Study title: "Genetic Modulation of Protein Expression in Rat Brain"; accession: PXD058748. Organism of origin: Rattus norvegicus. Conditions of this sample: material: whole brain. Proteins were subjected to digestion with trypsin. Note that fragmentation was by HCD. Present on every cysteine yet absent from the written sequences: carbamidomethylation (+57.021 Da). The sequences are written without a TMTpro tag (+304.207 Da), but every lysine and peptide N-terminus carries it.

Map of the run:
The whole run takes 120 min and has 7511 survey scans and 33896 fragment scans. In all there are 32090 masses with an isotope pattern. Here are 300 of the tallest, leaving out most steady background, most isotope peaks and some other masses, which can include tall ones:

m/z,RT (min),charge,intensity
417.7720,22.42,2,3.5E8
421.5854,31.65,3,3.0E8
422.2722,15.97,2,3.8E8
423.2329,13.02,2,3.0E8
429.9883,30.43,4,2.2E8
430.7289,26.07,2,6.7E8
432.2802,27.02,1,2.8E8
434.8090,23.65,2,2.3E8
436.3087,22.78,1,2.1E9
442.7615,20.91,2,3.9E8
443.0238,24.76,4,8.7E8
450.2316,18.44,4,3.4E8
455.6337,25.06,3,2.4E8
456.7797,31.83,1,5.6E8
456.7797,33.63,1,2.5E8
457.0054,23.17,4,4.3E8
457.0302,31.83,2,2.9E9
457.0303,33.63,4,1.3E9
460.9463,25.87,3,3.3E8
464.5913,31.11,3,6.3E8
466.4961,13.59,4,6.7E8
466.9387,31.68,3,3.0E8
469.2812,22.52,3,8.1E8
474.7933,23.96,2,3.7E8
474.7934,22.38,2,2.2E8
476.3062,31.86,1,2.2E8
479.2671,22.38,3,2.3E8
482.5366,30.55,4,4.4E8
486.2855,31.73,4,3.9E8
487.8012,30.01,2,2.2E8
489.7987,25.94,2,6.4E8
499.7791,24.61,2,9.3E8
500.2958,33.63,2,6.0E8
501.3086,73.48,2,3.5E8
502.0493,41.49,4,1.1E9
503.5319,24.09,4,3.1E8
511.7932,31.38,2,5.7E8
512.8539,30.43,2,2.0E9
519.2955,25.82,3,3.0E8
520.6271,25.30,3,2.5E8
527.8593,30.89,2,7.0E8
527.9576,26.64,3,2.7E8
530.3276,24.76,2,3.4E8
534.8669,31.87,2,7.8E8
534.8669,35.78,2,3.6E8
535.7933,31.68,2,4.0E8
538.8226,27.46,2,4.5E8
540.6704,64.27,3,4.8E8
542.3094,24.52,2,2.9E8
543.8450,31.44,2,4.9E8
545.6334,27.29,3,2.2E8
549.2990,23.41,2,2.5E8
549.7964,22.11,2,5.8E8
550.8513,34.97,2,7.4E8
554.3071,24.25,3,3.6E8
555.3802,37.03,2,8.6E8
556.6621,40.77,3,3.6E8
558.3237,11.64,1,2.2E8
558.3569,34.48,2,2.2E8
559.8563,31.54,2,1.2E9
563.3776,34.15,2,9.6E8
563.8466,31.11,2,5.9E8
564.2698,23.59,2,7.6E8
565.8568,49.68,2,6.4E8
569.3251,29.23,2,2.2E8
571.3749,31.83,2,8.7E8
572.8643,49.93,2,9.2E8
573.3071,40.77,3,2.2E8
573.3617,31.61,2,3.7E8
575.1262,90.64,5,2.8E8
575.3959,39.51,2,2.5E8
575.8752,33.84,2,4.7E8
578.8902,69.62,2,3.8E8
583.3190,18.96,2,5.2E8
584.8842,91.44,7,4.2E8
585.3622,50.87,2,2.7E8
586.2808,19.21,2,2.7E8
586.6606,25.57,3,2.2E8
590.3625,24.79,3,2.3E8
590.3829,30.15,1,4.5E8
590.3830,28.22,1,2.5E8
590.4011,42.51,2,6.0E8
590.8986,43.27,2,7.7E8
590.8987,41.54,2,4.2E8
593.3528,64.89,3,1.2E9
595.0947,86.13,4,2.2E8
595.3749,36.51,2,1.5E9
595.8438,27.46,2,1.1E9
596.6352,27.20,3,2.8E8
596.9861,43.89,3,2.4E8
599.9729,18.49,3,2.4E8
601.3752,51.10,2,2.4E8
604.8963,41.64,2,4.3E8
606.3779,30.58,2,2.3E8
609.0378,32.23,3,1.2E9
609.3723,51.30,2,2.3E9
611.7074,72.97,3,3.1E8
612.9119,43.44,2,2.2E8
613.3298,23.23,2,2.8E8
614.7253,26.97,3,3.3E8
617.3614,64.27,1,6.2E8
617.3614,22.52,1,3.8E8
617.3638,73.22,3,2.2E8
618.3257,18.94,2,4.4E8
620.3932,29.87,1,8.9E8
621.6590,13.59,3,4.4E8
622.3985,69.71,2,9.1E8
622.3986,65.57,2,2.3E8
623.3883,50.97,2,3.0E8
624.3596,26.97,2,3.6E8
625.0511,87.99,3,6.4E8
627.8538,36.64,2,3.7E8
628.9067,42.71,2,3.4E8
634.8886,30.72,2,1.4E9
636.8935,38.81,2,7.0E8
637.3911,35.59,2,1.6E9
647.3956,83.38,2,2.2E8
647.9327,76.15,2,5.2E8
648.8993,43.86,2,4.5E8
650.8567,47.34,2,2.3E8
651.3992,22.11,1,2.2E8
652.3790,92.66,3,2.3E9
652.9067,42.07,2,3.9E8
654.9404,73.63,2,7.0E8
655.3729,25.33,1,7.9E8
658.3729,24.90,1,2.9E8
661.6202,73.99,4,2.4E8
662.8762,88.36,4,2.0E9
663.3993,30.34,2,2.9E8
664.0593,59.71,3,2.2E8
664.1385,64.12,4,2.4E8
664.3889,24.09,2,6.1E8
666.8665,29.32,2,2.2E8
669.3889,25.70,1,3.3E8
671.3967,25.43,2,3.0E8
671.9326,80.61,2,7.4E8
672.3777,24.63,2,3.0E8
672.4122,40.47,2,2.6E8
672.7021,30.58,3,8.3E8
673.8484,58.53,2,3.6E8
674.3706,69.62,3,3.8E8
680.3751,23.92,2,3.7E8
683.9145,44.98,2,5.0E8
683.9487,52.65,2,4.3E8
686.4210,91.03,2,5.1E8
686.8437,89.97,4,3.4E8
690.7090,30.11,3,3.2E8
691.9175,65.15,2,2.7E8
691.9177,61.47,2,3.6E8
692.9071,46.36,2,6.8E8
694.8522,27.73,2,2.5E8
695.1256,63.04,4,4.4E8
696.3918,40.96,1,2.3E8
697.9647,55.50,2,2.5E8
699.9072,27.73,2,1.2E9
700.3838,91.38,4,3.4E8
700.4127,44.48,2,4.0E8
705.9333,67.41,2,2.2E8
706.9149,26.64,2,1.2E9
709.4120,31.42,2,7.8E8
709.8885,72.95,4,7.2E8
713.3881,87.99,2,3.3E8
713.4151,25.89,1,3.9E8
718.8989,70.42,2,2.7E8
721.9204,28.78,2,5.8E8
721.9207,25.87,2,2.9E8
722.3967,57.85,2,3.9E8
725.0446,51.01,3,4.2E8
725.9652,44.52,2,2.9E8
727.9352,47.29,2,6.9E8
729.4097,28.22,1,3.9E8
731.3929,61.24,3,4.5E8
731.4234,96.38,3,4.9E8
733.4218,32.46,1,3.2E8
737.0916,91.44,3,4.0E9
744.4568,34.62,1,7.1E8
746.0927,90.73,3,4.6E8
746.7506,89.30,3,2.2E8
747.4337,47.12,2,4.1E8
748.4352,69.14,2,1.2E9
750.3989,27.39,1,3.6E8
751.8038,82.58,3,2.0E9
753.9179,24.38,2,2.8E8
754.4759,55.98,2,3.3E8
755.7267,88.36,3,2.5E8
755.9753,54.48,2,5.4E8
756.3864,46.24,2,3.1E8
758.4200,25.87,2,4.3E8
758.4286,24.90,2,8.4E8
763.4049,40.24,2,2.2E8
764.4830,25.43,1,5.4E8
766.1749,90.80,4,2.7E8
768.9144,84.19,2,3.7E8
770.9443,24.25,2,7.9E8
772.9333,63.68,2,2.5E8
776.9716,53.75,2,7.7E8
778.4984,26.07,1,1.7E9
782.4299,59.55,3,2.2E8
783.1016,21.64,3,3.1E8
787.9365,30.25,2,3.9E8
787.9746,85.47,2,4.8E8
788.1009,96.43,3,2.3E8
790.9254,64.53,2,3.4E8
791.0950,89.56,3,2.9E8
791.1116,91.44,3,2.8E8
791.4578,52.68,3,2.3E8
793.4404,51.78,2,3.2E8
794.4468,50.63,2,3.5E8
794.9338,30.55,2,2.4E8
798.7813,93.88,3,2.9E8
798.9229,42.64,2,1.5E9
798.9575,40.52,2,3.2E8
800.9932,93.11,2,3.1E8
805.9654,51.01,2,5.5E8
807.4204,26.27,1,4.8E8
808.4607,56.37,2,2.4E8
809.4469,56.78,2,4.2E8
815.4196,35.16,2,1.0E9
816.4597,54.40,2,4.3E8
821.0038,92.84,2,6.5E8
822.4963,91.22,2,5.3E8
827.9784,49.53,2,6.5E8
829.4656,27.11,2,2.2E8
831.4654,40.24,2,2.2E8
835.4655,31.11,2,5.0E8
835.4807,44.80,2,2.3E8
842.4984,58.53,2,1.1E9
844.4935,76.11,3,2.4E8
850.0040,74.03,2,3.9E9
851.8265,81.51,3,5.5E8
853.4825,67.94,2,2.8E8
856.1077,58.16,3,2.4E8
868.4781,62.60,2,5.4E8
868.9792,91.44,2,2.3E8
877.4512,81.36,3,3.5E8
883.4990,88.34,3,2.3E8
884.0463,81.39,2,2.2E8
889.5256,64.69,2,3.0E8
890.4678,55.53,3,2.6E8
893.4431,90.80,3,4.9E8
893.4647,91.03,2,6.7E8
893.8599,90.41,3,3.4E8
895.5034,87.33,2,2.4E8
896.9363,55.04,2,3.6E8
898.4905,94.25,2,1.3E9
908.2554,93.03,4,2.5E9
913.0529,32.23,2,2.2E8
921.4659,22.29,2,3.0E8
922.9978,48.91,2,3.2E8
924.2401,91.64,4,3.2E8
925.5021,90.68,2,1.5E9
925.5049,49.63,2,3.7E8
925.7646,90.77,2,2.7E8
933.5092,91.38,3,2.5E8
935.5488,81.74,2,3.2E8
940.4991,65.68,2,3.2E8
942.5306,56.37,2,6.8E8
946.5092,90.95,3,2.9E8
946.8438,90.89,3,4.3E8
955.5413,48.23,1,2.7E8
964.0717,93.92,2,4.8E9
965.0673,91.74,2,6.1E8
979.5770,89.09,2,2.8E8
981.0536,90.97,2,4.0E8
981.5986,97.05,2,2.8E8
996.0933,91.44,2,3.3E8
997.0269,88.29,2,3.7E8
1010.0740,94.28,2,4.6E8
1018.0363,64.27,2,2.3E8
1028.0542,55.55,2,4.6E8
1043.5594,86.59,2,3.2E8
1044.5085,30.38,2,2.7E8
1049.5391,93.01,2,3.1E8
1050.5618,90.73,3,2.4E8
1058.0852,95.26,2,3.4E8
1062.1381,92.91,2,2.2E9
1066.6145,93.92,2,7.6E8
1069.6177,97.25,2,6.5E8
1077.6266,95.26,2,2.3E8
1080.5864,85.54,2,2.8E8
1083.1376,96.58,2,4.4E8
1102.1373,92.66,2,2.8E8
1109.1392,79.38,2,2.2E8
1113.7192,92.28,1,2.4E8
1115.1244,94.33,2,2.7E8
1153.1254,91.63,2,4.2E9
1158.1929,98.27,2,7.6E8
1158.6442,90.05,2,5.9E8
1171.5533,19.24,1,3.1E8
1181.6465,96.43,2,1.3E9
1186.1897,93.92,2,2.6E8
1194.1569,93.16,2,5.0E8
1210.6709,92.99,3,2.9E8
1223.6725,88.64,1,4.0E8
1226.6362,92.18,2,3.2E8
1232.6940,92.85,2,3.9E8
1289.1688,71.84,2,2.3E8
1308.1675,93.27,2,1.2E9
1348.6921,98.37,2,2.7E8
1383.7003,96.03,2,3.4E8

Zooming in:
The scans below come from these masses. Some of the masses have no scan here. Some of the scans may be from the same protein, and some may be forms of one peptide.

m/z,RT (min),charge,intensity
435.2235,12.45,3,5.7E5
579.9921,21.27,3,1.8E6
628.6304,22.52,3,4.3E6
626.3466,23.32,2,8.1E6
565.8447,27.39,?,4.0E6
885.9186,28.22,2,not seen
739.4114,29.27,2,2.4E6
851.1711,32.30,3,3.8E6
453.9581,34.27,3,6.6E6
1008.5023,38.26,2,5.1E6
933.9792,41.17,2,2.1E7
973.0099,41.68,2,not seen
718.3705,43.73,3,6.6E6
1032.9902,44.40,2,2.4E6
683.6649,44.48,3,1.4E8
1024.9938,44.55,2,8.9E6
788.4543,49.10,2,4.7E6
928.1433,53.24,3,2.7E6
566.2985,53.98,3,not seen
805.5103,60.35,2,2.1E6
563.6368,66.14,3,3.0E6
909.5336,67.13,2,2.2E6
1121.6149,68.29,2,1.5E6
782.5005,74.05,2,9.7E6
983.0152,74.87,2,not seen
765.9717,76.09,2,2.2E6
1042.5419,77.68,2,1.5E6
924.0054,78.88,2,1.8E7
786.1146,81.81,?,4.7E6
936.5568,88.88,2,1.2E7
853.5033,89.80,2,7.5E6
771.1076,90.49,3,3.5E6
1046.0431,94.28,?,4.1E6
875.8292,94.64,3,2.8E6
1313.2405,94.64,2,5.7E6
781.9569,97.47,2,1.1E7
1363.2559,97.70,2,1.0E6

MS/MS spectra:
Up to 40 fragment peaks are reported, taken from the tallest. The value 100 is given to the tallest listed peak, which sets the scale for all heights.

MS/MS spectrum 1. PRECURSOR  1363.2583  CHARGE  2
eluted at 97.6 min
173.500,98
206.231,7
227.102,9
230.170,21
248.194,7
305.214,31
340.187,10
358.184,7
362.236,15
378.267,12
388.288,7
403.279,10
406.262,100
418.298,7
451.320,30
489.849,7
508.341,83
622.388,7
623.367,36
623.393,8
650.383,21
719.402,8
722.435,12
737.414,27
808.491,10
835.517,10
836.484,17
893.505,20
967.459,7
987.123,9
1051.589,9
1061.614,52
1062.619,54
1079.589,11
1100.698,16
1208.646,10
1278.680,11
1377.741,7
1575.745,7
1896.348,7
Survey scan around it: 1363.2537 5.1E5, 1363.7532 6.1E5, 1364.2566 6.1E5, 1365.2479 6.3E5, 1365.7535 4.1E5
Annotation: 451.320 -> y1 +K; 508.341 -> y2 +G; 623.367 -> y3 +D; 722.435 -> y4 +V; 835.517 -> y5 +L; 1061.614 -> y7 +PE; 406.262 -> b1 +T; 650.383 -> b3 +PF; 737.414 -> b4 +S; 836.484 -> b5 +V; 893.505 -> b6 +G; 1079.589 -> b7 +W; 1278.680 -> b9 +QA; 1377.741 -> b10 +V; 719.402 -> b4-18; 378.267 -> a1; 622.388 -> a3; 808.491 -> a5; 1051.589 -> a7; 227.102 -> internal PE; 340.187 -> internal PEL; 305.214 -> tag ion; 1062.619 -> y7 iso1
Putative IDs:
1) TPFSVGWQAVSTVPELVDGK	99%
Source protein: Contactin-4 (Cntn4, Q62845)

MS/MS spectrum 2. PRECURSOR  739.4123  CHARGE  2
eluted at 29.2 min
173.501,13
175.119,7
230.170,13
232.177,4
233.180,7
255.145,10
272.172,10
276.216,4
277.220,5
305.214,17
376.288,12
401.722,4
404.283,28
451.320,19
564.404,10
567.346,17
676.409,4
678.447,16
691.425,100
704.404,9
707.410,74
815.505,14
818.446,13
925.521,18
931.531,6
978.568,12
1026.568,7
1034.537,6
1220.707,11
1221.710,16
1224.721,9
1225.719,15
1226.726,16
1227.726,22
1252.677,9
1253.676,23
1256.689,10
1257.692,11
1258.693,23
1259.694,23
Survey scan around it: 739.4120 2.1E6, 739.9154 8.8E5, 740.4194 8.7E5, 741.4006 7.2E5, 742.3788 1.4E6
Annotation: 175.119 -> y1 +R; 272.172 -> y2 +P; 1026.568 -> y8; 255.145 -> y2-17; 707.410 -> precursor-64^2; 305.214 -> tag ion
Putative IDs:
1) M[+15.9949]ISFFFLPR	40%
2) M[+15.9949]TANQVQIPR	25%

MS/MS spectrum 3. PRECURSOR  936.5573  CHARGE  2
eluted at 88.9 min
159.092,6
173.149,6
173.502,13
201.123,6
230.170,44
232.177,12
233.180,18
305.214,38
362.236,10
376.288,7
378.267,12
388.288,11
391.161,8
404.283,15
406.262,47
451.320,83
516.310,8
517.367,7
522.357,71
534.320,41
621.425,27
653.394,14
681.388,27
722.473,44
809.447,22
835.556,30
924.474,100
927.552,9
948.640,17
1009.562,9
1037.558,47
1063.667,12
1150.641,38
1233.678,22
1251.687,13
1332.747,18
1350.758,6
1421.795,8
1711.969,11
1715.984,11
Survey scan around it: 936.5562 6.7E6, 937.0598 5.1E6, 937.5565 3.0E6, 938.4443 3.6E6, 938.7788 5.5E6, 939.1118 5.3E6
Annotation: 451.320 -> y1 +K; 522.357 -> y2 +A; 621.425 -> y3 +V; 722.473 -> y4 +T; 835.556 -> y5 +L; 948.640 -> y6 +I; 1063.667 -> y7 +D; 406.262 -> b1 +T; 534.320 -> b2 +Q; 681.388 -> b3 +F; 809.447 -> b4 +Q; 924.474 -> b5 +D; 1037.558 -> b6 +I; 1150.641 -> b7 +L; 1251.687 -> b8 +T; 1350.758 -> b9 +V; 1421.795 -> b10 +A; 516.310 -> b2-18; 1233.678 -> b8-18; 1332.747 -> b9-18; 378.267 -> a1; 653.394 -> a3; 1009.562 -> a6; 927.552 -> precursor-18^2; 201.123 -> internal TV; 391.161 -> internal FQD; 305.214 -> tag ion
Putative IDs:
1) TQFQDILTVAK	99%
Source protein: Spectrin repeat containing nuclear envelope protein 1 (Syne1, A0ABK0LEP2)

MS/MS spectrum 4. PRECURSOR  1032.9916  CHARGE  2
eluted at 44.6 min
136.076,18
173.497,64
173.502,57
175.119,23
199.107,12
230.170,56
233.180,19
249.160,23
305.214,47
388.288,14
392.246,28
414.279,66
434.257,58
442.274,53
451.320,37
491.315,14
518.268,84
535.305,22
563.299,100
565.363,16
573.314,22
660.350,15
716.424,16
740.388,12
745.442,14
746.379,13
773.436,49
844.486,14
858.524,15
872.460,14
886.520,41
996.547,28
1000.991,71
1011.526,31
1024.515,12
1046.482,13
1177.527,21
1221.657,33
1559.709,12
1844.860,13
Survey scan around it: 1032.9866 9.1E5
Annotation: 175.119 -> y1 +R; 518.268 -> y4 +TQN; 746.379 -> y6 +ID; 1046.482 -> y9 +GNE; 1177.527 -> y10 +M; 442.274 -> b1 +H; 660.350 -> b3 +M[+15.9949]A; 773.436 -> b4 +L; 1559.709 -> y14-64; 414.279 -> a1; 1000.991 -> precursor-64^2; 305.214 -> tag ion
Putative IDs:
1) HM[+15.9949]ALDMGNEIDTQNR	65%
2) HMALDM[+15.9949]GNEIDTQNR	35%
Source protein: Synaptosomal-associated protein 25 (Snap25, P60881)

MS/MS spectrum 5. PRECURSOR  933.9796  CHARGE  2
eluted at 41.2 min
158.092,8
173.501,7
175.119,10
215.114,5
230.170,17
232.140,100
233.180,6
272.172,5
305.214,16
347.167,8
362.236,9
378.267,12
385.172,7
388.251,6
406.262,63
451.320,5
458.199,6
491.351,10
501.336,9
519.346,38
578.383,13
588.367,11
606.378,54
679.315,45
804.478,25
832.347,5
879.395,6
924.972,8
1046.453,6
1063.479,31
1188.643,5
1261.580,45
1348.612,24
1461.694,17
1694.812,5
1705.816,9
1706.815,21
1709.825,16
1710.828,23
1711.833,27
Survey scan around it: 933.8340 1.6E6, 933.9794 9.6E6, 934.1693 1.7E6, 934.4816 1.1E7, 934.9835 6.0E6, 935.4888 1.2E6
Annotation: 175.119 -> y1 +R; 232.140 -> y2 +G; 347.167 -> y3 +D; 679.315 -> y6 +GFQ; 879.395 -> y8 +AE; 1063.479 -> y10 +PS; 1261.580 -> y12 +PT; 1348.612 -> y13 +S; 1461.694 -> y14 +L; 406.262 -> b1 +T; 519.346 -> b2 +L; 606.378 -> b3 +S; 804.478 -> b5 +PT; 1188.643 -> b9; 158.092 -> y1-17; 215.114 -> y2-17; 458.199 -> y4-17; 1046.453 -> y10-17; 501.336 -> b2-18; 588.367 -> b3-18; 378.267 -> a1; 491.351 -> a2; 578.383 -> a3; 924.972 -> precursor-18^2; 385.172 -> internal PSAE; 305.214 -> tag ion
Putative IDs:
1) TLSPTPSAEGFQDGR	99%
Source protein: Actin-binding LIM protein 1 (Ablim1, A0A8I5Y6A1)

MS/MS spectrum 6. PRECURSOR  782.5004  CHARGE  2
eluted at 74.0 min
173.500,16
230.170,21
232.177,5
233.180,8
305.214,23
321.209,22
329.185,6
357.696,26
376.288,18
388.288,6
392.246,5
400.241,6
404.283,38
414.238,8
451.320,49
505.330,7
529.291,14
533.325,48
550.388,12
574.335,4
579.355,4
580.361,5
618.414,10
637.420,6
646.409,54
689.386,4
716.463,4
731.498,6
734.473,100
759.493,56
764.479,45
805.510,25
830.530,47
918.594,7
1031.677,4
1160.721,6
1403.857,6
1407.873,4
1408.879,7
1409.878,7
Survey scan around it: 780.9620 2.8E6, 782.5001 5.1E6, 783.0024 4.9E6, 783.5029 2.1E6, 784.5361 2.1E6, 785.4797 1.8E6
Annotation: 451.320 -> y1 +K; 550.388 -> y2 +V; 637.420 -> y3 +S; 734.473 -> y4 +P; 805.510 -> y5 +A; 918.594 -> y6 +L; 1031.677 -> y7 +L; 1160.721 -> y8 +E; 404.283 -> b1 +V; 533.325 -> b2 +E; 646.409 -> b3 +L; 759.493 -> b4 +L; 830.530 -> b5 +A; 716.463 -> y4-18; 376.288 -> a1; 505.330 -> a2; 618.414 -> a3; 731.498 -> a4; 305.214 -> tag ion
Putative IDs:
1) VELLAPSVK	99%
Source protein: Spectrin repeat containing nuclear envelope protein 1 (Syne1, A0ABK0LEP2)

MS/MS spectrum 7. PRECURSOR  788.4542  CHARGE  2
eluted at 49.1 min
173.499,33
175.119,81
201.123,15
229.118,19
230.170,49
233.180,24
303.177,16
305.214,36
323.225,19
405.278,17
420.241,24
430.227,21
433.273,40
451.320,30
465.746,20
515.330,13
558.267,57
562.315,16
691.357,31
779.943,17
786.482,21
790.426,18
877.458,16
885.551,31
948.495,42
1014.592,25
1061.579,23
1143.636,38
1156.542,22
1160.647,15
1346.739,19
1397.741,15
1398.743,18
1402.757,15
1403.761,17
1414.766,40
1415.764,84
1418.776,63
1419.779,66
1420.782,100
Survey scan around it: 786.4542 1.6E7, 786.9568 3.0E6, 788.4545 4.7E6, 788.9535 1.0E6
Annotation: 175.119 -> y1 +R; 303.177 -> y2 +Q; 515.330 -> y4 +VI; 786.482 -> y7 +SAI; 885.551 -> y8 +V; 1014.592 -> y9 +E; 1143.636 -> y10 +E; 433.273 -> b1 +Q; 562.315 -> b2 +E; 691.357 -> b3 +E; 790.426 -> b4 +V; 877.458 -> b5 +S; 948.495 -> b6 +A; 1061.579 -> b7 +I; 1160.647 -> b8 +V; 405.278 -> a1; 779.943 -> precursor-17^2; 305.214 -> tag ion
Putative IDs:
1) QEEVSAIVIQR	99%
Source protein: Sodium channel protein type 2 subunit alpha (Scn2a, P04775)

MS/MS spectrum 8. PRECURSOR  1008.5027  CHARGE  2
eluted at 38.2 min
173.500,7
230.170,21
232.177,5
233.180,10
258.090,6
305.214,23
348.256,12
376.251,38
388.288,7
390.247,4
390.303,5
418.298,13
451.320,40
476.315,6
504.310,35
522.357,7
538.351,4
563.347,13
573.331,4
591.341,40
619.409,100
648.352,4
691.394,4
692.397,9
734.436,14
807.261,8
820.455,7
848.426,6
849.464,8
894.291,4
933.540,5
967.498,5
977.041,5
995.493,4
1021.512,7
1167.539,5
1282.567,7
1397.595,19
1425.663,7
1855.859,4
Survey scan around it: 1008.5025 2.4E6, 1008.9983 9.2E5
Annotation: 451.320 -> y1 +K; 522.357 -> y2 +A; 619.409 -> y3 +P; 734.436 -> y4 +D; 849.464 -> y5 +D; 1021.512 -> y7 +GD; 1425.663 -> y10 +PCF; 376.251 -> b1 +A; 504.310 -> b2 +Q; 591.341 -> b3 +S; 848.426 -> b5 +PC; 995.493 -> b6 +F; 1167.539 -> b8 +GD; 1282.567 -> b9 +D; 1397.595 -> b10 +D; 573.331 -> b3-18; 348.256 -> a1; 476.315 -> a2; 563.347 -> a3; 967.498 -> a6; 258.090 -> internal PC; 305.214 -> tag ion
Putative IDs:
1) AQSPCFGDDDPAK	99%
Source protein: Secernin-1 (Scrn1, Q6AY84)

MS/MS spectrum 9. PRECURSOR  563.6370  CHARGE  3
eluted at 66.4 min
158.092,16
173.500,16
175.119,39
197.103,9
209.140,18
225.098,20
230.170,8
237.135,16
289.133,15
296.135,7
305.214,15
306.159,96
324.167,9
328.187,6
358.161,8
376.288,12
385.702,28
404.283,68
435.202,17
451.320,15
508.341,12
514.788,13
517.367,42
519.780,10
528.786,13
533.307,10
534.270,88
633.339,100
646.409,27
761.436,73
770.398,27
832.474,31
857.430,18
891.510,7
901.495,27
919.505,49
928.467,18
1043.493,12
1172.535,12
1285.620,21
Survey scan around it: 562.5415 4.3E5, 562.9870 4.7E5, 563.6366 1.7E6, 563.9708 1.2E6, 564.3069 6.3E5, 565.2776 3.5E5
Annotation: 175.119 -> y1 +R; 306.159 -> y2 +M; 435.202 -> y3 +E; 534.270 -> y4 +V; 633.339 -> y5 +V; 770.398 -> y6 +H; 385.702 -> y6^2; 857.430 -> y7 +S; 928.467 -> y8 +A; 1043.493 -> y9 +D; 1172.535 -> y10 +E; 1285.620 -> y11 +L; 404.283 -> b1 +V; 517.367 -> b2 +L; 646.409 -> b3 +E; 761.436 -> b4 +D; 832.474 -> b5 +A; 919.505 -> b6 +S; 528.786 -> b7^2 +H; 158.092 -> y1-17; 289.133 -> y2-17; 901.495 -> b6-18; 519.780 -> b7-18^2; 376.288 -> a1; 891.510 -> a6; 197.103 -> internal SH-28; 209.140 -> internal HV-28; 225.098 -> internal SH; 237.135 -> internal HV; 296.135 -> internal ASH; 324.167 -> internal SHV; 328.187 -> internal VVE; 358.161 -> internal LED; 305.214 -> tag ion
Putative IDs:
1) VLEDASHVVEMR	99%
Source protein: Spectrin repeat containing nuclear envelope protein 1 (Syne1, A0ABK0LEP2)

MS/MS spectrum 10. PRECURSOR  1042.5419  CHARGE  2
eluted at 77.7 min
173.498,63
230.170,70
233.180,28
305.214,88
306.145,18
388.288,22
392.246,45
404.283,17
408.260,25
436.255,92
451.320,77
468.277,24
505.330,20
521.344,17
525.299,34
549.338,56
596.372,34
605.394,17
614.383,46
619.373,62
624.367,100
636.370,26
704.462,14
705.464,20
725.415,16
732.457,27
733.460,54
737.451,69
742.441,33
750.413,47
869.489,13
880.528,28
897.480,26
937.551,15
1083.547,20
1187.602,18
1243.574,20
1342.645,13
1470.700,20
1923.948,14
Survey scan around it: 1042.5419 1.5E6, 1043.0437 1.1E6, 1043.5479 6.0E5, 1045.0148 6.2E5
Annotation: 451.320 -> y1 +K; 614.383 -> y2 +Y; 742.441 -> y3 +Q; 1187.602 -> y7; 436.255 -> b1 +M; 549.338 -> b2 +L; 636.370 -> b3 +S; 750.413 -> b4 +N; 897.480 -> b5 +F; 1083.547 -> b7 +GE; 1243.574 -> b8 +C; 1342.645 -> b9 +V; 1470.700 -> b10 +Q; 596.372 -> y2-18; 725.415 -> y3-17; 408.260 -> a1; 521.344 -> a2; 869.489 -> a5; 305.214 -> tag ion
Putative IDs:
1) MLSNFGECVQYK	99%
Source protein: Spectrin repeat containing nuclear envelope protein 1 (Syne1, A0ABK0LEP2)

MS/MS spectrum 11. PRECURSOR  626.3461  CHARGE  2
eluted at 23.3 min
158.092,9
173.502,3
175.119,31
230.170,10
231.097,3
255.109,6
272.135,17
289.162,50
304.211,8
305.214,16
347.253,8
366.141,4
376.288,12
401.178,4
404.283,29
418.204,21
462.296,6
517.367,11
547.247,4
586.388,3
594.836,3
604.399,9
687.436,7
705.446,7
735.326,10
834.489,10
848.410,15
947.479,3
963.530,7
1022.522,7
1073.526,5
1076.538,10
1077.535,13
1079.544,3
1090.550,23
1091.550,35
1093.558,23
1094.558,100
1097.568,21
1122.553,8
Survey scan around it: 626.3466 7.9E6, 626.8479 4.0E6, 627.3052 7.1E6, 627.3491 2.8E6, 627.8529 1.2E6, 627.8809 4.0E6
Annotation: 175.119 -> y1 +R; 289.162 -> y2 +N; 418.204 -> y3 +E; 547.247 -> y4 +E; 735.326 -> y6 +ST; 848.410 -> y7 +L; 404.283 -> b1 +V; 517.367 -> b2 +L; 604.399 -> b3 +S; 705.446 -> b4 +T; 834.489 -> b5 +E; 963.530 -> b6 +E; 158.092 -> y1-17; 272.135 -> y2-17; 401.178 -> y3-17; 586.388 -> b3-18; 687.436 -> b4-18; 376.288 -> a1; 231.097 -> internal TE; 305.214 -> tag ion
Putative IDs:
1) VLSTEENR	99%
Source protein: Interferon-induced GTP-binding protein Mx2 (Mx2, P18589) (or a close relative)

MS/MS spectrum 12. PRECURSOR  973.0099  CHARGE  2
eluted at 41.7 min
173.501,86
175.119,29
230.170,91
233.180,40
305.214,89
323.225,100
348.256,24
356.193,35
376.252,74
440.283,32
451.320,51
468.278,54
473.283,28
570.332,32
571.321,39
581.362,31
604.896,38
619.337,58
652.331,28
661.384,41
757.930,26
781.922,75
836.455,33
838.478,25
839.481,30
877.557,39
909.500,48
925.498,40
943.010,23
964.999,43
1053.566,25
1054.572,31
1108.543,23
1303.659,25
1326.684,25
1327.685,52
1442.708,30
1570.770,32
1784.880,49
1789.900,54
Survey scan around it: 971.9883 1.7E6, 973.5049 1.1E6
Annotation: 175.119 -> y1 +R; 571.321 -> y5; 838.478 -> y8 +GPL; 1053.566 -> y10 +SQ; 1326.684 -> y12 +CI; 376.252 -> b1 +A; 619.337 -> b3 +QD; 356.193 -> y3-17; 348.256 -> a1; 305.214 -> tag ion; 1054.572 -> y10 iso1
Putative IDs:
1) AQDCISQGPLPTPTR	90%
Source protein: Serine/threonine-protein kinase SIK3 (Sik3, M0RD40)

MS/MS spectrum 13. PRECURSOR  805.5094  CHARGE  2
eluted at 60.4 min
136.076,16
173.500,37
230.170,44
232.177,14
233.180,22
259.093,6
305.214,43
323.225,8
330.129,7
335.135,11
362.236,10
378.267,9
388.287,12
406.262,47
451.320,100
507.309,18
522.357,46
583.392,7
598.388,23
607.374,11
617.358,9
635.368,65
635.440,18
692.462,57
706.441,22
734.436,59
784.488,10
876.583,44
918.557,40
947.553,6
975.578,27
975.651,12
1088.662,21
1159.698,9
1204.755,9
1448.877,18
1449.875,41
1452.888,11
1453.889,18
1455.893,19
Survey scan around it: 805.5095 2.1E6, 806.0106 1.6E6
Annotation: 451.320 -> y1 +K; 522.357 -> y2 +A; 635.440 -> y3 +L; 692.462 -> y4 +G; 876.583 -> y6 +AL; 975.651 -> y7 +V; 1204.755 -> y9 +TQ; 406.262 -> b1 +T; 507.309 -> b2 +T; 635.368 -> b3 +Q; 734.436 -> b4 +V; 918.557 -> b6 +AL; 975.578 -> b7 +G; 1088.662 -> b8 +L; 1159.698 -> b9 +A; 617.358 -> b3-18; 378.267 -> a1; 607.374 -> a3; 706.441 -> a4; 305.214 -> tag ion
Putative IDs:
1) TTQVALGLAK	99%
Source protein: Transforming growth factor, beta receptor associated protein 1 (Tgfbrap1, A0A0G2JV19)

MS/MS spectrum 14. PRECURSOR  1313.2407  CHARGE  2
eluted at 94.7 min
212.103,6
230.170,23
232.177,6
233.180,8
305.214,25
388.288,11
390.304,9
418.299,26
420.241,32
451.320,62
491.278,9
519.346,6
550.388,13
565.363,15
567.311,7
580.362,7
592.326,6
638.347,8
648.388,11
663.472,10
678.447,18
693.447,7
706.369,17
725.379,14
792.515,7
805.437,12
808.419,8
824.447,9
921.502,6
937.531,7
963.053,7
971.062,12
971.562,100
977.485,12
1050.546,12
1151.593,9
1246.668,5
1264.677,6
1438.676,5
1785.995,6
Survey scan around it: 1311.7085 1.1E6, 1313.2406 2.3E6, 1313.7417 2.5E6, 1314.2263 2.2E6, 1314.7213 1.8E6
Annotation: 451.320 -> y1 +K; 580.362 -> y2 +E; 693.447 -> y3 +L; 420.241 -> b1 +D; 567.311 -> b2 +F; 638.347 -> b3 +A; 725.379 -> b4 +S; 824.447 -> b5 +V; 937.531 -> b6 +L; 305.214 -> tag ion
Putative IDs:
1) DFASVLTNASPQAVNLLEK	99%
Source protein: Mitogen-activated protein kinase 12 (Mapk12, Q63538)

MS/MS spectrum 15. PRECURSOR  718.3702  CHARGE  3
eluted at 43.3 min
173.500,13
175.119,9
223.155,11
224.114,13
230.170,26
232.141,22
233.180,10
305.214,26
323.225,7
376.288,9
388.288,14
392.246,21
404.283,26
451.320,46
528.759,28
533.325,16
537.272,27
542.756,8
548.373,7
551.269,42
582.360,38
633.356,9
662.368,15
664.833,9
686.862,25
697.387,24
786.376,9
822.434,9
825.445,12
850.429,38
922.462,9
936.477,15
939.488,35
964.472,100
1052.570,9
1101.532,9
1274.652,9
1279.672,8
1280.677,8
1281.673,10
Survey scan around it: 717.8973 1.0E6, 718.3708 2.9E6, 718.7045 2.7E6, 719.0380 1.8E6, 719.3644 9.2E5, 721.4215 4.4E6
Annotation: 451.320 -> y1 +K; 582.360 -> y2 +M; 697.387 -> y3 +D; 825.445 -> y4 +Q; 939.488 -> y5 +N; 1052.570 -> y6 +I; 404.283 -> b1 +V; 533.325 -> b2 +E; 662.368 -> b3 +E; 850.429 -> b5 +GM; 964.472 -> b6 +N; 1101.532 -> b7 +H; 551.269 -> b7^2; 664.833 -> b9^2 +IN; 786.376 -> b11^2 +QD; 922.462 -> y5-17; 542.756 -> b7-17^2; 376.288 -> a1; 822.434 -> a5; 936.477 -> a6; 305.214 -> tag ion
Putative IDs:
1) VEEGMNHINQDMK	99%
Source protein: a variant or close relative of Synaptosomal-associated protein 25 (Snap25, P60881)

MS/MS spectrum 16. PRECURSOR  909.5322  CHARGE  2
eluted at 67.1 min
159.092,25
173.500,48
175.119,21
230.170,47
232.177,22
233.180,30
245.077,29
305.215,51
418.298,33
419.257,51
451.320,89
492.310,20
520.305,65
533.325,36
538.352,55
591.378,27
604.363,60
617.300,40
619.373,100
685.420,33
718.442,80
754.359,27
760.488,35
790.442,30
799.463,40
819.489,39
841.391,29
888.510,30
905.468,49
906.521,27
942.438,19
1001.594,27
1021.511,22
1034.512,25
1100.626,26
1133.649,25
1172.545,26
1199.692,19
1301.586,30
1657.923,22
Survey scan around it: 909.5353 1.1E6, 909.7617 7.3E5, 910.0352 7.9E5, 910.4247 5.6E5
Annotation: 451.320 -> y1 +K; 538.352 -> y2 +S; 685.420 -> y3 +F; 799.463 -> y4 +N; 1100.626 -> y7 +TSI; 1199.692 -> y8 +V; 419.257 -> b1 +N; 520.305 -> b2 +T; 619.373 -> b3 +V; 718.442 -> b4 +V; 819.489 -> b5 +T; 906.521 -> b6 +S; 1133.649 -> b8 +IN; 888.510 -> b6-18; 1001.594 -> b7-18; 492.310 -> a2; 591.378 -> a3; 305.215 -> tag ion
Putative IDs:
1) NTVVTSINFSK	99%
Source protein: Leucine rich repeat containing 40 (Lrrc40, A0A8I6GL58)
Another precursor seems to contribute: LDAWDETQVEFM[+15.9949]TSHGNEAAR [z=3] - 175.119 -> y1; 533.325 -> b2; 604.363 -> b3; 617.300 -> y6; 754.359 -> y7; 790.442 -> b4; 841.391 -> y8; 905.468 -> b5; 942.438 -> y9; 1034.512 -> b6

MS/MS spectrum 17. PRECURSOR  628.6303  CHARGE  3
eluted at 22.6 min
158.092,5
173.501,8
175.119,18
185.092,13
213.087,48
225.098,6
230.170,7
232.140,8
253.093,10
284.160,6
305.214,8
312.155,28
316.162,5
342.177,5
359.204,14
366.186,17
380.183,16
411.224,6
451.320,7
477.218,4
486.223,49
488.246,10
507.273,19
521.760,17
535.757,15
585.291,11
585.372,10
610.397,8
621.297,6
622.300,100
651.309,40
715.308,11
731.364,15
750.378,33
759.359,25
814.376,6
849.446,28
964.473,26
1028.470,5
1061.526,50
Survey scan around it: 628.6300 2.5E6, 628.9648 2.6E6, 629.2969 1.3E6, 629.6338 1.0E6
Annotation: 175.119 -> y1 +R; 715.308 -> y5; 814.376 -> y6 +V; 1028.470 -> y8 +DV; 507.273 -> b2 +SD; 622.300 -> b3 +D; 759.359 -> b4 +H; 380.183 -> b4^2; 486.223 -> b6^2 +PD; 535.757 -> b7^2 +V; 585.291 -> b8^2 +V; 158.092 -> y1-17; 359.204 -> y3-64; 488.246 -> y4-64; 651.309 -> y5-64; 750.378 -> y6-64; 849.446 -> y7-64; 964.473 -> y8-64; 1061.526 -> y9-64; 477.218 -> b6-18^2; 731.364 -> a4; 312.155 -> internal PDV; 411.224 -> internal PDVV; 305.214 -> tag ion
Putative IDs:
1) SDDHPDVVYETM[+15.9949]R	99%
Source protein: Adaptor protein, phosphotyrosine interacting with PH domain and leucine zipper 1 (Appl1, A0ABK0M7T7)

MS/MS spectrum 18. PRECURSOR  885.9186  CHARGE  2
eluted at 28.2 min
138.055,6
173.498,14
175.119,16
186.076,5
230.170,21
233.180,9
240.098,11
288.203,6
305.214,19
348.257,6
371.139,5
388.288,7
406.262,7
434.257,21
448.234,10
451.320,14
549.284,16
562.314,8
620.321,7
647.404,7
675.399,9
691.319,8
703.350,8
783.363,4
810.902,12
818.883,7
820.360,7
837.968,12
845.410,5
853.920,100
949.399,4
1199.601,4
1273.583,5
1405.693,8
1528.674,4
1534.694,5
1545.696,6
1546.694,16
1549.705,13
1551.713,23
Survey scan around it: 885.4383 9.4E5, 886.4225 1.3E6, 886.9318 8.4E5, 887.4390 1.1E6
Annotation: 175.119 -> y1 +R; 288.203 -> y2 +L; 448.234 -> y3 +C; 691.319 -> y5 +NE; 820.360 -> y6 +E; 949.399 -> y7 +E; 434.257 -> b1 +E; 562.314 -> b2 +Q; 675.399 -> b3 +L; 1273.583 -> y10-64; 406.262 -> a1; 647.404 -> a3; 853.920 -> precursor-64^2; 305.214 -> tag ion
Putative IDs:
1) EQLM[+15.9949]EENECLR	99%
Source protein: Similar to CG31653-PA, isoform CRA_a (Bltp3b, A6IFS5)

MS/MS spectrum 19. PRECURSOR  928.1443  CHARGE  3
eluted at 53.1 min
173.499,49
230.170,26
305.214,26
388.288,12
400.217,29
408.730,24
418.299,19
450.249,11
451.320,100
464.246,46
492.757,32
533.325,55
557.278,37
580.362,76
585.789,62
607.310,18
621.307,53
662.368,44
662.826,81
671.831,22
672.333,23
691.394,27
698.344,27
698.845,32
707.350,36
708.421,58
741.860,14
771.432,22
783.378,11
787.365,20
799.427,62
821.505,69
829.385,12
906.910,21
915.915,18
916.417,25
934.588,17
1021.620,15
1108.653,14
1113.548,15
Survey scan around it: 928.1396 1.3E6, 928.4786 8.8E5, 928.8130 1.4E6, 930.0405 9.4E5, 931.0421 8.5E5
Annotation: 451.320 -> y1 +K; 580.362 -> y2 +E; 708.421 -> y3 +Q; 821.505 -> y4 +L; 934.588 -> y5 +I; 1021.620 -> y6 +S; 1108.653 -> y7 +S; 418.299 -> b1 +L; 533.325 -> b2 +D; 662.368 -> b3 +E; 799.427 -> b4 +H; 400.217 -> b4^2; 464.246 -> b5^2 +Q; 492.757 -> b6^2 +G; 1113.548 -> b7 +E; 557.278 -> b7^2; 585.789 -> b8^2 +G; 621.307 -> b9^2 +A; 671.831 -> b10^2 +T; 707.350 -> b11^2 +A; 787.365 -> b12^2 +C; 691.394 -> y3-17; 662.826 -> b10-18^2; 698.344 -> b11-18^2; 915.915 -> b15-18^2; 771.432 -> a4; 305.214 -> tag ion; 672.333 -> b10^2 iso1; 698.845 -> b11-18^2 iso1; 916.417 -> b15-18^2 iso1
Putative IDs:
1) LDEHQGEGATACTSSILQEK	99%
Source protein: Membrane-associated phosphatidylinositol transfer protein 3 (Pitpnm3, M0RDK4)

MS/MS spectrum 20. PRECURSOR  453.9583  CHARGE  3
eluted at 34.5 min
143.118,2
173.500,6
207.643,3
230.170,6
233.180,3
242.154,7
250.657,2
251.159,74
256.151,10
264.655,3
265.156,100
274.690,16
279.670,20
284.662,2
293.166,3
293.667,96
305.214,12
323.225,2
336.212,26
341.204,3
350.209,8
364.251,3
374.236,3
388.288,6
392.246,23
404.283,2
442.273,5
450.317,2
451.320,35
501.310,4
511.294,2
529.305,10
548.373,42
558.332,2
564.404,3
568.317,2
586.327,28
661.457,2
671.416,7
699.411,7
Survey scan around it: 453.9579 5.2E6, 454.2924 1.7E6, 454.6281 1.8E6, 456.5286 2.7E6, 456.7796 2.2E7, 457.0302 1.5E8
Annotation: 451.320 -> y1 +K; 548.373 -> y2 +P; 274.690 -> y2^2; 661.457 -> y3 +L; 392.246 -> b1 +S; 529.305 -> b2 +H; 265.156 -> b2^2; 586.327 -> b3 +G; 293.667 -> b3^2; 699.411 -> b4 +L; 350.209 -> b4^2; 511.294 -> b2-18; 256.151 -> b2-18^2; 568.317 -> b3-18; 284.662 -> b3-18^2; 341.204 -> b4-18^2; 364.251 -> a1; 501.310 -> a2; 558.332 -> a3; 671.416 -> a4; 305.214 -> tag ion
Putative IDs:
1) SHGLLPK	99%
Source protein: Phosphatidylinositol 3,4,5-trisphosphate-dependent Rac exchanger 1 protein (Prex1, A0A8I6GLR6)

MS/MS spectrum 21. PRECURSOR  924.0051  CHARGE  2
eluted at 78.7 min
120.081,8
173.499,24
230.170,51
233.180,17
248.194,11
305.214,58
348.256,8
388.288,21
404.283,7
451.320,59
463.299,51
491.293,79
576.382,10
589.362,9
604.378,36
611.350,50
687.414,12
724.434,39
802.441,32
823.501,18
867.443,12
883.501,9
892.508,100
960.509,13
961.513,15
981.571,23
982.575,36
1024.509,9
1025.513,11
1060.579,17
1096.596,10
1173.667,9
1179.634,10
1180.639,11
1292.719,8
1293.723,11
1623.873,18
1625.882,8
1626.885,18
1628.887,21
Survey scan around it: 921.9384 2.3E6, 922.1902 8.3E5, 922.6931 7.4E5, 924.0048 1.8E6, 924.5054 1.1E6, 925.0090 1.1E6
Annotation: 451.320 -> y1 +K; 611.350 -> y2 +C; 724.434 -> y3 +L; 823.501 -> y4 +V; 981.571 -> y6 +GT; 1096.596 -> y7 +D; 491.293 -> b1 +W; 604.378 -> b2 +L; 1024.509 -> b6; 1179.634 -> y8-64; 1292.719 -> y9-64; 687.414 -> b3-64; 802.441 -> b4-64; 960.509 -> b6-64; 463.299 -> a1; 576.382 -> a2; 305.214 -> tag ion; 961.513 -> b6-64 iso1; 1025.513 -> b6 iso1; 1180.639 -> y8-64 iso1; 1293.723 -> y9-64 iso1
Putative IDs:
1) WLM[+15.9949]DGTVLCK	99%
Source protein: Transgelin-3 (Tagln3, P37805)

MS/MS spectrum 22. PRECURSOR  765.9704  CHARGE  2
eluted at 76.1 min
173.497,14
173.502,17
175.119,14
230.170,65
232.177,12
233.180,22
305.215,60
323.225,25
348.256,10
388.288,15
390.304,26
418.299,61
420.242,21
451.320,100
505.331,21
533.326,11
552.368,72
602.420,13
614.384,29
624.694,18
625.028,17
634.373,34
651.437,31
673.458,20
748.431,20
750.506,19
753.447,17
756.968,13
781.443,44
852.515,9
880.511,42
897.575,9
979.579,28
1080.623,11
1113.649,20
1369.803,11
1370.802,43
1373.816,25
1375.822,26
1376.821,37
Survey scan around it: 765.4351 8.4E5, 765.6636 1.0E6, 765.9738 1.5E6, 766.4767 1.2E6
Annotation: 451.320 -> y1 +K; 552.368 -> y2 +T; 651.437 -> y3 +V; 750.506 -> y4 +V; 897.575 -> y5 +F; 1113.649 -> y7 +SE; 418.299 -> b1 +L; 505.331 -> b2 +S; 634.373 -> b3 +E; 781.443 -> b4 +F; 880.511 -> b5 +V; 979.579 -> b6 +V; 1080.623 -> b7 +T; 390.304 -> a1; 753.447 -> a4; 852.515 -> a5; 756.968 -> precursor-18^2; 305.215 -> tag ion
Putative IDs:
1) LSEFVVTK	99%
Source protein: Spectrin repeat containing nuclear envelope protein 1 (Syne1, A0ABK0LEP2)

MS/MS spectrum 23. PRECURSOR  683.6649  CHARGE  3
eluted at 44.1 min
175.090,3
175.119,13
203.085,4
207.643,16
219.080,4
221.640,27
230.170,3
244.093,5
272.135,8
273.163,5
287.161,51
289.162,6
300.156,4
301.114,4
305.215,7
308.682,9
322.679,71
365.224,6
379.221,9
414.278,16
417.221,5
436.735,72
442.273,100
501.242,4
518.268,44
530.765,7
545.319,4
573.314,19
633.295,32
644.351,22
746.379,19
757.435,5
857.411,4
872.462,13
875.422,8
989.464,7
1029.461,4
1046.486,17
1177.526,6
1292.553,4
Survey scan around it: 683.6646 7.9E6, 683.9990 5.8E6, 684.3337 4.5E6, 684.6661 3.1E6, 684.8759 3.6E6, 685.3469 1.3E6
Annotation: 175.119 -> y1 +R; 289.162 -> y2 +N; 417.221 -> y3 +Q; 518.268 -> y4 +T; 633.295 -> y5 +D; 746.379 -> y6 +I; 875.422 -> y7 +E; 989.464 -> y8 +N; 1046.486 -> y9 +G; 1177.526 -> y10 +M; 1292.553 -> y11 +D; 442.273 -> b1 +H; 221.640 -> b1^2; 573.314 -> b2 +M; 287.161 -> b2^2; 644.351 -> b3 +A; 322.679 -> b3^2; 757.435 -> b4 +L; 379.221 -> b4^2; 872.462 -> b5 +D; 436.735 -> b5^2; 530.765 -> b7^2 +MG; 272.135 -> y2-17; 501.242 -> y4-17; 857.411 -> y7-18; 1029.461 -> y9-17; 414.278 -> a1; 545.319 -> a2; 175.090 -> internal MA-28; 203.085 -> internal MA; 244.093 -> internal NE; 300.156 -> internal ALD; 301.114 -> internal GNE; 305.215 -> tag ion
Putative IDs:
1) HMALDMGNEIDTQNR	99%
Source protein: Synaptosomal-associated protein 25 (Snap25, P60881)

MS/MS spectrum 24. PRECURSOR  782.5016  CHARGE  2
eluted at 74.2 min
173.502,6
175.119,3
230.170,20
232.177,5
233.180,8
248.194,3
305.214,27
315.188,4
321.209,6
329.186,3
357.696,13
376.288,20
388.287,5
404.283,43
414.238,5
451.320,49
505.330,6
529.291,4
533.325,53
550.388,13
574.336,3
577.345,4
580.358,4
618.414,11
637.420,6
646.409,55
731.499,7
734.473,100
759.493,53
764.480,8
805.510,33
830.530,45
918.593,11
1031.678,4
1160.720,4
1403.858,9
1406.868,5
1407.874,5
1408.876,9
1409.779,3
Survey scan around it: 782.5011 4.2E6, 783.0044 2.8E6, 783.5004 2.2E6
Same precursor as scan 6 and at about the same time. Shared peaks include that scan's y1, y2, y3, y4, y5, y6, y7 and y8.
Annotation: 451.320 -> y1 +K; 550.388 -> y2 +V; 637.420 -> y3 +S; 734.473 -> y4 +P; 805.510 -> y5 +A; 918.593 -> y6 +L; 1031.678 -> y7 +L; 1160.720 -> y8 +E; 404.283 -> b1 +V; 533.325 -> b2 +E; 646.409 -> b3 +L; 759.493 -> b4 +L; 830.530 -> b5 +A; 376.288 -> a1; 505.330 -> a2; 618.414 -> a3; 731.499 -> a4; 305.214 -> tag ion
Putative IDs:
1) VELLAPSVK	99%
Source protein: Spectrin repeat containing nuclear envelope protein 1 (Syne1, A0ABK0LEP2)

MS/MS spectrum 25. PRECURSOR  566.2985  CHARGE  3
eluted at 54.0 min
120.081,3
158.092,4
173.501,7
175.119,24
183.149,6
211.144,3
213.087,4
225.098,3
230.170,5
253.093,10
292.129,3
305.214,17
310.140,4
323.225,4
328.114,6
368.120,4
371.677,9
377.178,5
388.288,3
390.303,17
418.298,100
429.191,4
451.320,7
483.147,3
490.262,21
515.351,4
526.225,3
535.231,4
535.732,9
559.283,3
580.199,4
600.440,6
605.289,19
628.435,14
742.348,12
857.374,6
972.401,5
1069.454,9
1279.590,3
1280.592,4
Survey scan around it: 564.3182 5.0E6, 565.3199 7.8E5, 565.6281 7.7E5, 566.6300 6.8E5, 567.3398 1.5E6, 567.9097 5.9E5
Annotation: 175.119 -> y1 +R; 377.178 -> y3 +SD; 490.262 -> y4 +L; 605.289 -> y5 +D; 742.348 -> y6 +H; 371.677 -> y6^2; 857.374 -> y7 +D; 429.191 -> y7^2; 972.401 -> y8 +D; 1069.454 -> y9 +P; 535.231 -> y9^2; 1279.590 -> y11 +PL; 418.298 -> b1 +L; 515.351 -> b2 +P; 628.435 -> b3 +L; 158.092 -> y1-17; 526.225 -> y9-18^2; 390.303 -> a1; 600.440 -> a3; 183.149 -> internal PL-28; 211.144 -> internal PL; 213.087 -> internal PD; 225.098 -> internal DH-28; 253.093 -> internal DH; 328.114 -> internal PDD; 368.120 -> internal DDH; 483.147 -> internal DDHD; 580.199 -> internal PDDHD; 305.214 -> tag ion; 1280.592 -> y11 iso1
Putative IDs:
1) LPLPDDHDLSDR	99%
Source protein: Spectrin repeat containing nuclear envelope protein 1 (Syne1, A0ABK0LEP2)

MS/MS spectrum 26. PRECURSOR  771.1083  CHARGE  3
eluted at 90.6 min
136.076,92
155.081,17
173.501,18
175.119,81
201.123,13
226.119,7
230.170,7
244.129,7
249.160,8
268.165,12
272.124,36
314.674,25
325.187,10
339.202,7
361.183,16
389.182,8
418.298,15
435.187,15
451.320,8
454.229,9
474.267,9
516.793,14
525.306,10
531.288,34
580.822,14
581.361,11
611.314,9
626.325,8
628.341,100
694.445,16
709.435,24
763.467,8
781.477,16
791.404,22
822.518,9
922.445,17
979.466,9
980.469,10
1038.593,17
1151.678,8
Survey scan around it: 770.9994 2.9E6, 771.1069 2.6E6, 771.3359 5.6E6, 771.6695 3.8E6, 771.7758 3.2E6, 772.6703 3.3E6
Annotation: 175.119 -> y1 +R; 709.435 -> y6; 822.518 -> y7 +I; 1038.593 -> y9 +SE; 1151.678 -> y10 +L; 418.298 -> b1 +L; 581.361 -> b2 +Y; 694.445 -> b3 +L; 781.477 -> b4 +S; 516.793 -> b6^2 +HN; 580.822 -> b7^2 +Q; 763.467 -> b4-18; 201.123 -> internal LS; 325.187 -> internal PLN; 136.076 -> immonium Y
Putative IDs:
1) LYLSHNQLSEIPLNLPR	99%
Source protein: Asporin (Aspn, A0A1W2Q6A1)

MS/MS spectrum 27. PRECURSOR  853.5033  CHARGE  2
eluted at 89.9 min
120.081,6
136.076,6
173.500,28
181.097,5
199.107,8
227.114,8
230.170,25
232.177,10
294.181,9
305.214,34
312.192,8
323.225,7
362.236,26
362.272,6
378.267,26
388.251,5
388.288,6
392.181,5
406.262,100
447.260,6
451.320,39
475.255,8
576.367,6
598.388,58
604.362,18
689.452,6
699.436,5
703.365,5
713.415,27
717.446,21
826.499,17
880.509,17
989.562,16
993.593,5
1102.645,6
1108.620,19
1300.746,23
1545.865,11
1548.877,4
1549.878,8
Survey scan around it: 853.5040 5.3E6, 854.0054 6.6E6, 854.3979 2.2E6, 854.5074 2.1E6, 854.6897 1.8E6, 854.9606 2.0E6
Annotation: 451.320 -> y1 +K; 598.388 -> y2 +F; 713.415 -> y3 +D; 826.499 -> y4 +L; 989.562 -> y5 +Y; 1102.645 -> y6 +L; 1300.746 -> y8 +PT; 406.262 -> b1 +T; 604.362 -> b3 +PT; 717.446 -> b4 +L; 880.509 -> b5 +Y; 993.593 -> b6 +L; 1108.620 -> b7 +D; 699.436 -> b4-18; 378.267 -> a1; 576.367 -> a3; 689.452 -> a4; 181.097 -> internal PT-18; 199.107 -> internal PT; 294.181 -> internal PTL-18; 312.192 -> internal PTL; 392.181 -> internal YLD; 475.255 -> internal PTLY; 703.365 -> internal PTLYLD; 120.081 -> immonium F; 136.076 -> immonium Y; 305.214 -> tag ion
Putative IDs:
1) TPTLYLDFK	99%
Source protein: Pirin (Pir, Q5M827)

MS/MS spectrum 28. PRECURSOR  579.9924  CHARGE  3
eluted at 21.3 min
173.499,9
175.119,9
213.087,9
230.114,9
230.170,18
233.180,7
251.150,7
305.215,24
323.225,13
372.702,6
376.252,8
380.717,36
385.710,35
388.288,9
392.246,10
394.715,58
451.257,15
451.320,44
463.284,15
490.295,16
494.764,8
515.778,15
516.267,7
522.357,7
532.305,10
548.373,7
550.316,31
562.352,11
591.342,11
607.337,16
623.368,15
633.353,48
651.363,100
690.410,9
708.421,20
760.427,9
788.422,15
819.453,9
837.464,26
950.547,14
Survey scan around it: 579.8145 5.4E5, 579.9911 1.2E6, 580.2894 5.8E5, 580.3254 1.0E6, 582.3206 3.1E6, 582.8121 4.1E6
Annotation: 451.320 -> y1 +K; 708.421 -> y3 +EQ; 837.464 -> y4 +E; 950.547 -> y5 +L; 392.246 -> b1 +S; 463.284 -> b2 +A; 550.316 -> b3 +S; 651.363 -> b4 +T; 788.422 -> b5 +H; 394.715 -> b5^2; 451.257 -> b6^2 +L; 515.778 -> b7^2 +E; 562.352 -> y2-17; 690.410 -> y3-18; 819.453 -> y4-18; 532.305 -> b3-18; 633.353 -> b4-18; 385.710 -> b5-18^2; 623.368 -> a4; 760.427 -> a5; 251.150 -> internal HL; 305.215 -> tag ion
Putative IDs:
1) SASTHLEEQK	99%
Source protein: Spectrin repeat containing nuclear envelope protein 1 (Syne1, A0ABK0LEP2)

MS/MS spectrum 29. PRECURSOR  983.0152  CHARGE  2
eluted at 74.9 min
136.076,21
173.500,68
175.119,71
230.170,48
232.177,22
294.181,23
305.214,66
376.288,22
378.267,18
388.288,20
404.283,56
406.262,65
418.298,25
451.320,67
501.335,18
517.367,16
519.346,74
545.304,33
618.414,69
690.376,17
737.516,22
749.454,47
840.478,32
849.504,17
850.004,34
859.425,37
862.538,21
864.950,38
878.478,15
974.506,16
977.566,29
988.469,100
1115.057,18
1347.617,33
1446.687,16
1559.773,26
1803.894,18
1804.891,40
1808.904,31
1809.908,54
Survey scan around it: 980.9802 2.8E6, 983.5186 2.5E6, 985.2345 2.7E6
Annotation: 175.119 -> y1 +R; 545.304 -> y4 +QLE; 859.425 -> y7 +QGE; 988.469 -> y8 +E; 1347.617 -> y11 +MLD; 1446.687 -> y12 +V; 1559.773 -> y13 +L; 406.262 -> b1 +T; 519.346 -> b2 +L; 618.414 -> b3 +V; 749.454 -> b4 +M; 862.538 -> b5 +L; 977.566 -> b6 +D; 501.335 -> b2-18; 378.267 -> a1; 974.506 -> precursor-17^2; 305.214 -> tag ion
Putative IDs:
1) TLVMLDEQGEQLER	99%
Source protein: Synaptosomal-associated protein 25 (Snap25, P60881)

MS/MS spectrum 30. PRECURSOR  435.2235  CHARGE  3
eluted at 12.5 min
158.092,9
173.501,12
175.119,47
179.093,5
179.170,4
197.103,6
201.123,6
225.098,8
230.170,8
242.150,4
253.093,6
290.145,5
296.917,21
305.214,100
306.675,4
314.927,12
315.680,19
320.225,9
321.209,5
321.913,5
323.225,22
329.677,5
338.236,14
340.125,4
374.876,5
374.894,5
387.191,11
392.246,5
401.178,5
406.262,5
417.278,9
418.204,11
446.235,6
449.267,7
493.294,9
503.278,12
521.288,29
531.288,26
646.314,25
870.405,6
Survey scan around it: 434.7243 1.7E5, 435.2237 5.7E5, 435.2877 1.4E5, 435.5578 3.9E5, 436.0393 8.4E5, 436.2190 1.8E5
Annotation: 175.119 -> y1 +R; 290.145 -> y2 +D; 418.204 -> y3 +Q; 531.288 -> y4 +L; 646.314 -> y5 +D; 870.405 -> y7 +SH; 521.288 -> b2 +ES; 329.677 -> b3^2 +H; 387.191 -> b4^2 +D; 158.092 -> y1-17; 401.178 -> y3-17; 503.278 -> b2-18; 406.262 -> a1; 493.294 -> a2; 340.125 -> internal SHD; 305.214 -> tag ion
Putative IDs:
1) ESHDLQDR	99%
Source protein: Spectrin repeat containing nuclear envelope protein 1 (Syne1, A0ABK0LEP2)

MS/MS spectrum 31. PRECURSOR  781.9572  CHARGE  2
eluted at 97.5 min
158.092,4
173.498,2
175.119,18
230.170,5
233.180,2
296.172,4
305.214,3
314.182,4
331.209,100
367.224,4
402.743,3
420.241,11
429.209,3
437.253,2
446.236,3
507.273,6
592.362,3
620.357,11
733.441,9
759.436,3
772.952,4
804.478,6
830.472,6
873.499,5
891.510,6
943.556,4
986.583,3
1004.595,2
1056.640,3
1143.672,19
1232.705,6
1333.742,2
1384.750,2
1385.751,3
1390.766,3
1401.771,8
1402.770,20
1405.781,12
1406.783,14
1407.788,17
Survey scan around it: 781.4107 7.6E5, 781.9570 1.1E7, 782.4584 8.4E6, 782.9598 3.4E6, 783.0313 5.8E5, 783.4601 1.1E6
Annotation: 175.119 -> y1 +R; 331.209 -> y3 +GV; 446.236 -> y4 +D; 759.436 -> y7 +SLL; 830.472 -> y8 +A; 943.556 -> y9 +L; 1056.640 -> y10 +L; 1143.672 -> y11 +S; 420.241 -> b1 +D; 507.273 -> b2 +S; 620.357 -> b3 +L; 733.441 -> b4 +L; 804.478 -> b5 +A; 891.510 -> b6 +S; 1004.595 -> b7 +L; 1232.705 -> b9 +LD; 158.092 -> y1-17; 314.182 -> y3-17; 429.209 -> y4-17; 873.499 -> b6-18; 986.583 -> b7-18; 592.362 -> a3; 772.952 -> precursor-18^2; 305.214 -> tag ion
Putative IDs:
1) DSLLASLLDGVR	99%
Source protein: DnaJ heat shock protein family (Hsp40) member C13 (Dnajc13, A0A8I6AFJ7)

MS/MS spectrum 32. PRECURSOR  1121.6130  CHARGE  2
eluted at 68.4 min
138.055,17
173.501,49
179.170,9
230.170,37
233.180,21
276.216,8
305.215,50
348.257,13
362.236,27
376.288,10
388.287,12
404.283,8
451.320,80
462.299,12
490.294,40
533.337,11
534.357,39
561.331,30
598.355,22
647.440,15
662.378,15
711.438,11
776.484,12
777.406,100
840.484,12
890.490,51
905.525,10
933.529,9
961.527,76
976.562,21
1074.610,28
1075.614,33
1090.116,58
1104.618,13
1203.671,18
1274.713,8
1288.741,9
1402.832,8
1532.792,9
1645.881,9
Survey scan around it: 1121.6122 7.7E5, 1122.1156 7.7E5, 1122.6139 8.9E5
Annotation: 451.320 -> y1 +K; 598.355 -> y2 +M[+15.9949]; 711.438 -> y3 +I; 840.484 -> y4 +E; 362.236 -> b1 +G; 490.294 -> b2 +Q; 561.331 -> b3 +A; 662.378 -> b4 +T; 777.406 -> b5 +D; 890.490 -> b6 +I; 961.527 -> b7 +A; 1074.610 -> b8 +I; 534.357 -> y2-64; 647.440 -> y3-64; 776.484 -> y4-64; 905.525 -> y5-64; 976.562 -> y6-64; 1104.618 -> y7-64; 1288.741 -> y9-64; 462.299 -> a2; 533.337 -> a3; 933.529 -> a7; 305.215 -> tag ion; 1075.614 -> b8 iso1
Putative IDs:
1) GQATDIAIQAEEIM[+15.9949]K	99%
Source protein: ATP-dependent Clp protease proteolytic subunit (Clpp, A6KQT9)

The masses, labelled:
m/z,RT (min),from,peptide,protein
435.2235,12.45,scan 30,ESHDLQDR,Syne1
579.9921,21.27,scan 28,SASTHLEEQK,Syne1
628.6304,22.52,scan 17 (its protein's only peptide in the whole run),SDDHPDVVYETM[+15.9949]R,Appl1 (rests on one peptide)
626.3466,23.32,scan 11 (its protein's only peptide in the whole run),VLSTEENR,Mx2 (or a close relative) (rests on one peptide)
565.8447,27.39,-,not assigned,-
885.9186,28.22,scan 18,EQLM[+15.9949]EENECLR,Bltp3b
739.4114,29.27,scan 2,M[+15.9949]ISFFFLPR (only a guess),-
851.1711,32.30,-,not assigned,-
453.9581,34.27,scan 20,SHGLLPK,Prex1
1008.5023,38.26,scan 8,AQSPCFGDDDPAK,Scrn1
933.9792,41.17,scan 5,TLSPTPSAEGFQDGR,Ablim1
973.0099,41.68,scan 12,AQDCISQGPLPTPTR,Sik3
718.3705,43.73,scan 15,VEEGMNHINQDMK,a variant or close relative of Snap25
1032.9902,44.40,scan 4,HM[+15.9949]ALDMGNEIDTQNR (site uncertain),Snap25
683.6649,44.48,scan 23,HMALDMGNEIDTQNR,Snap25
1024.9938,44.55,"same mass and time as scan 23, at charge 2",HMALDMGNEIDTQNR,Snap25
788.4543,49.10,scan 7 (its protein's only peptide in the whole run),QEEVSAIVIQR,Scn2a (rests on one peptide)
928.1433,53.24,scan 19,LDEHQGEGATACTSSILQEK,Pitpnm3
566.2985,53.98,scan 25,LPLPDDHDLSDR,Syne1
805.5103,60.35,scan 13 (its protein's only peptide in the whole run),TTQVALGLAK,Tgfbrap1 (rests on one peptide)
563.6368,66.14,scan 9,VLEDASHVVEMR,Syne1
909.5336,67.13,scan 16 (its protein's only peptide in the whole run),NTVVTSINFSK,Lrrc40 (rests on one peptide)
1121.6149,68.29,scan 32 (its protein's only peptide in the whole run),GQATDIAIQAEEIM[+15.9949]K,Clpp (rests on one peptide)
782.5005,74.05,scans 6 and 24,VELLAPSVK,Syne1
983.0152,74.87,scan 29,TLVMLDEQGEQLER,Snap25
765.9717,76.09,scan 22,LSEFVVTK,Syne1
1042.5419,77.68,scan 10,MLSNFGECVQYK,Syne1
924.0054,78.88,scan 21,WLM[+15.9949]DGTVLCK,Tagln3
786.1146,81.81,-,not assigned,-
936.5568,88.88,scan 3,TQFQDILTVAK,Syne1
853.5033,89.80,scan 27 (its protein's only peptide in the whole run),TPTLYLDFK,Pir (rests on one peptide)
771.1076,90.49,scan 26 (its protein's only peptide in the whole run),LYLSHNQLSEIPLNLPR,Aspn (rests on one peptide)
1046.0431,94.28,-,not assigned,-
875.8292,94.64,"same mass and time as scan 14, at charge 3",DFASVLTNASPQAVNLLEK,Mapk12
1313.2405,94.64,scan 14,DFASVLTNASPQAVNLLEK,Mapk12
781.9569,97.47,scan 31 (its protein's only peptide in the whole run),DSLLASLLDGVR,Dnajc13 (rests on one peptide)
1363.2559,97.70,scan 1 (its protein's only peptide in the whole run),TPFSVGWQAVSTVPELVDGK,Cntn4 (rests on one peptide)

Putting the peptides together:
- Scans 3, 6, 9, 10, 22, 24, 25, 28 and 30: 8 peptides of Spectrin repeat containing nuclear envelope protein 1 (Syne1, A0ABK0LEP2). These scans cover residues 1217-1228, 2089-2100, 2807-2817, 2888-2896, 5112-5119, 7659-7668, 8216-8227 and 8539-8546 of its 8820 residues.
- Scans 4, 15, 23 and 29: 3 peptides of Synaptosomal-associated protein 25 (Snap25, P60881) or of its close relatives.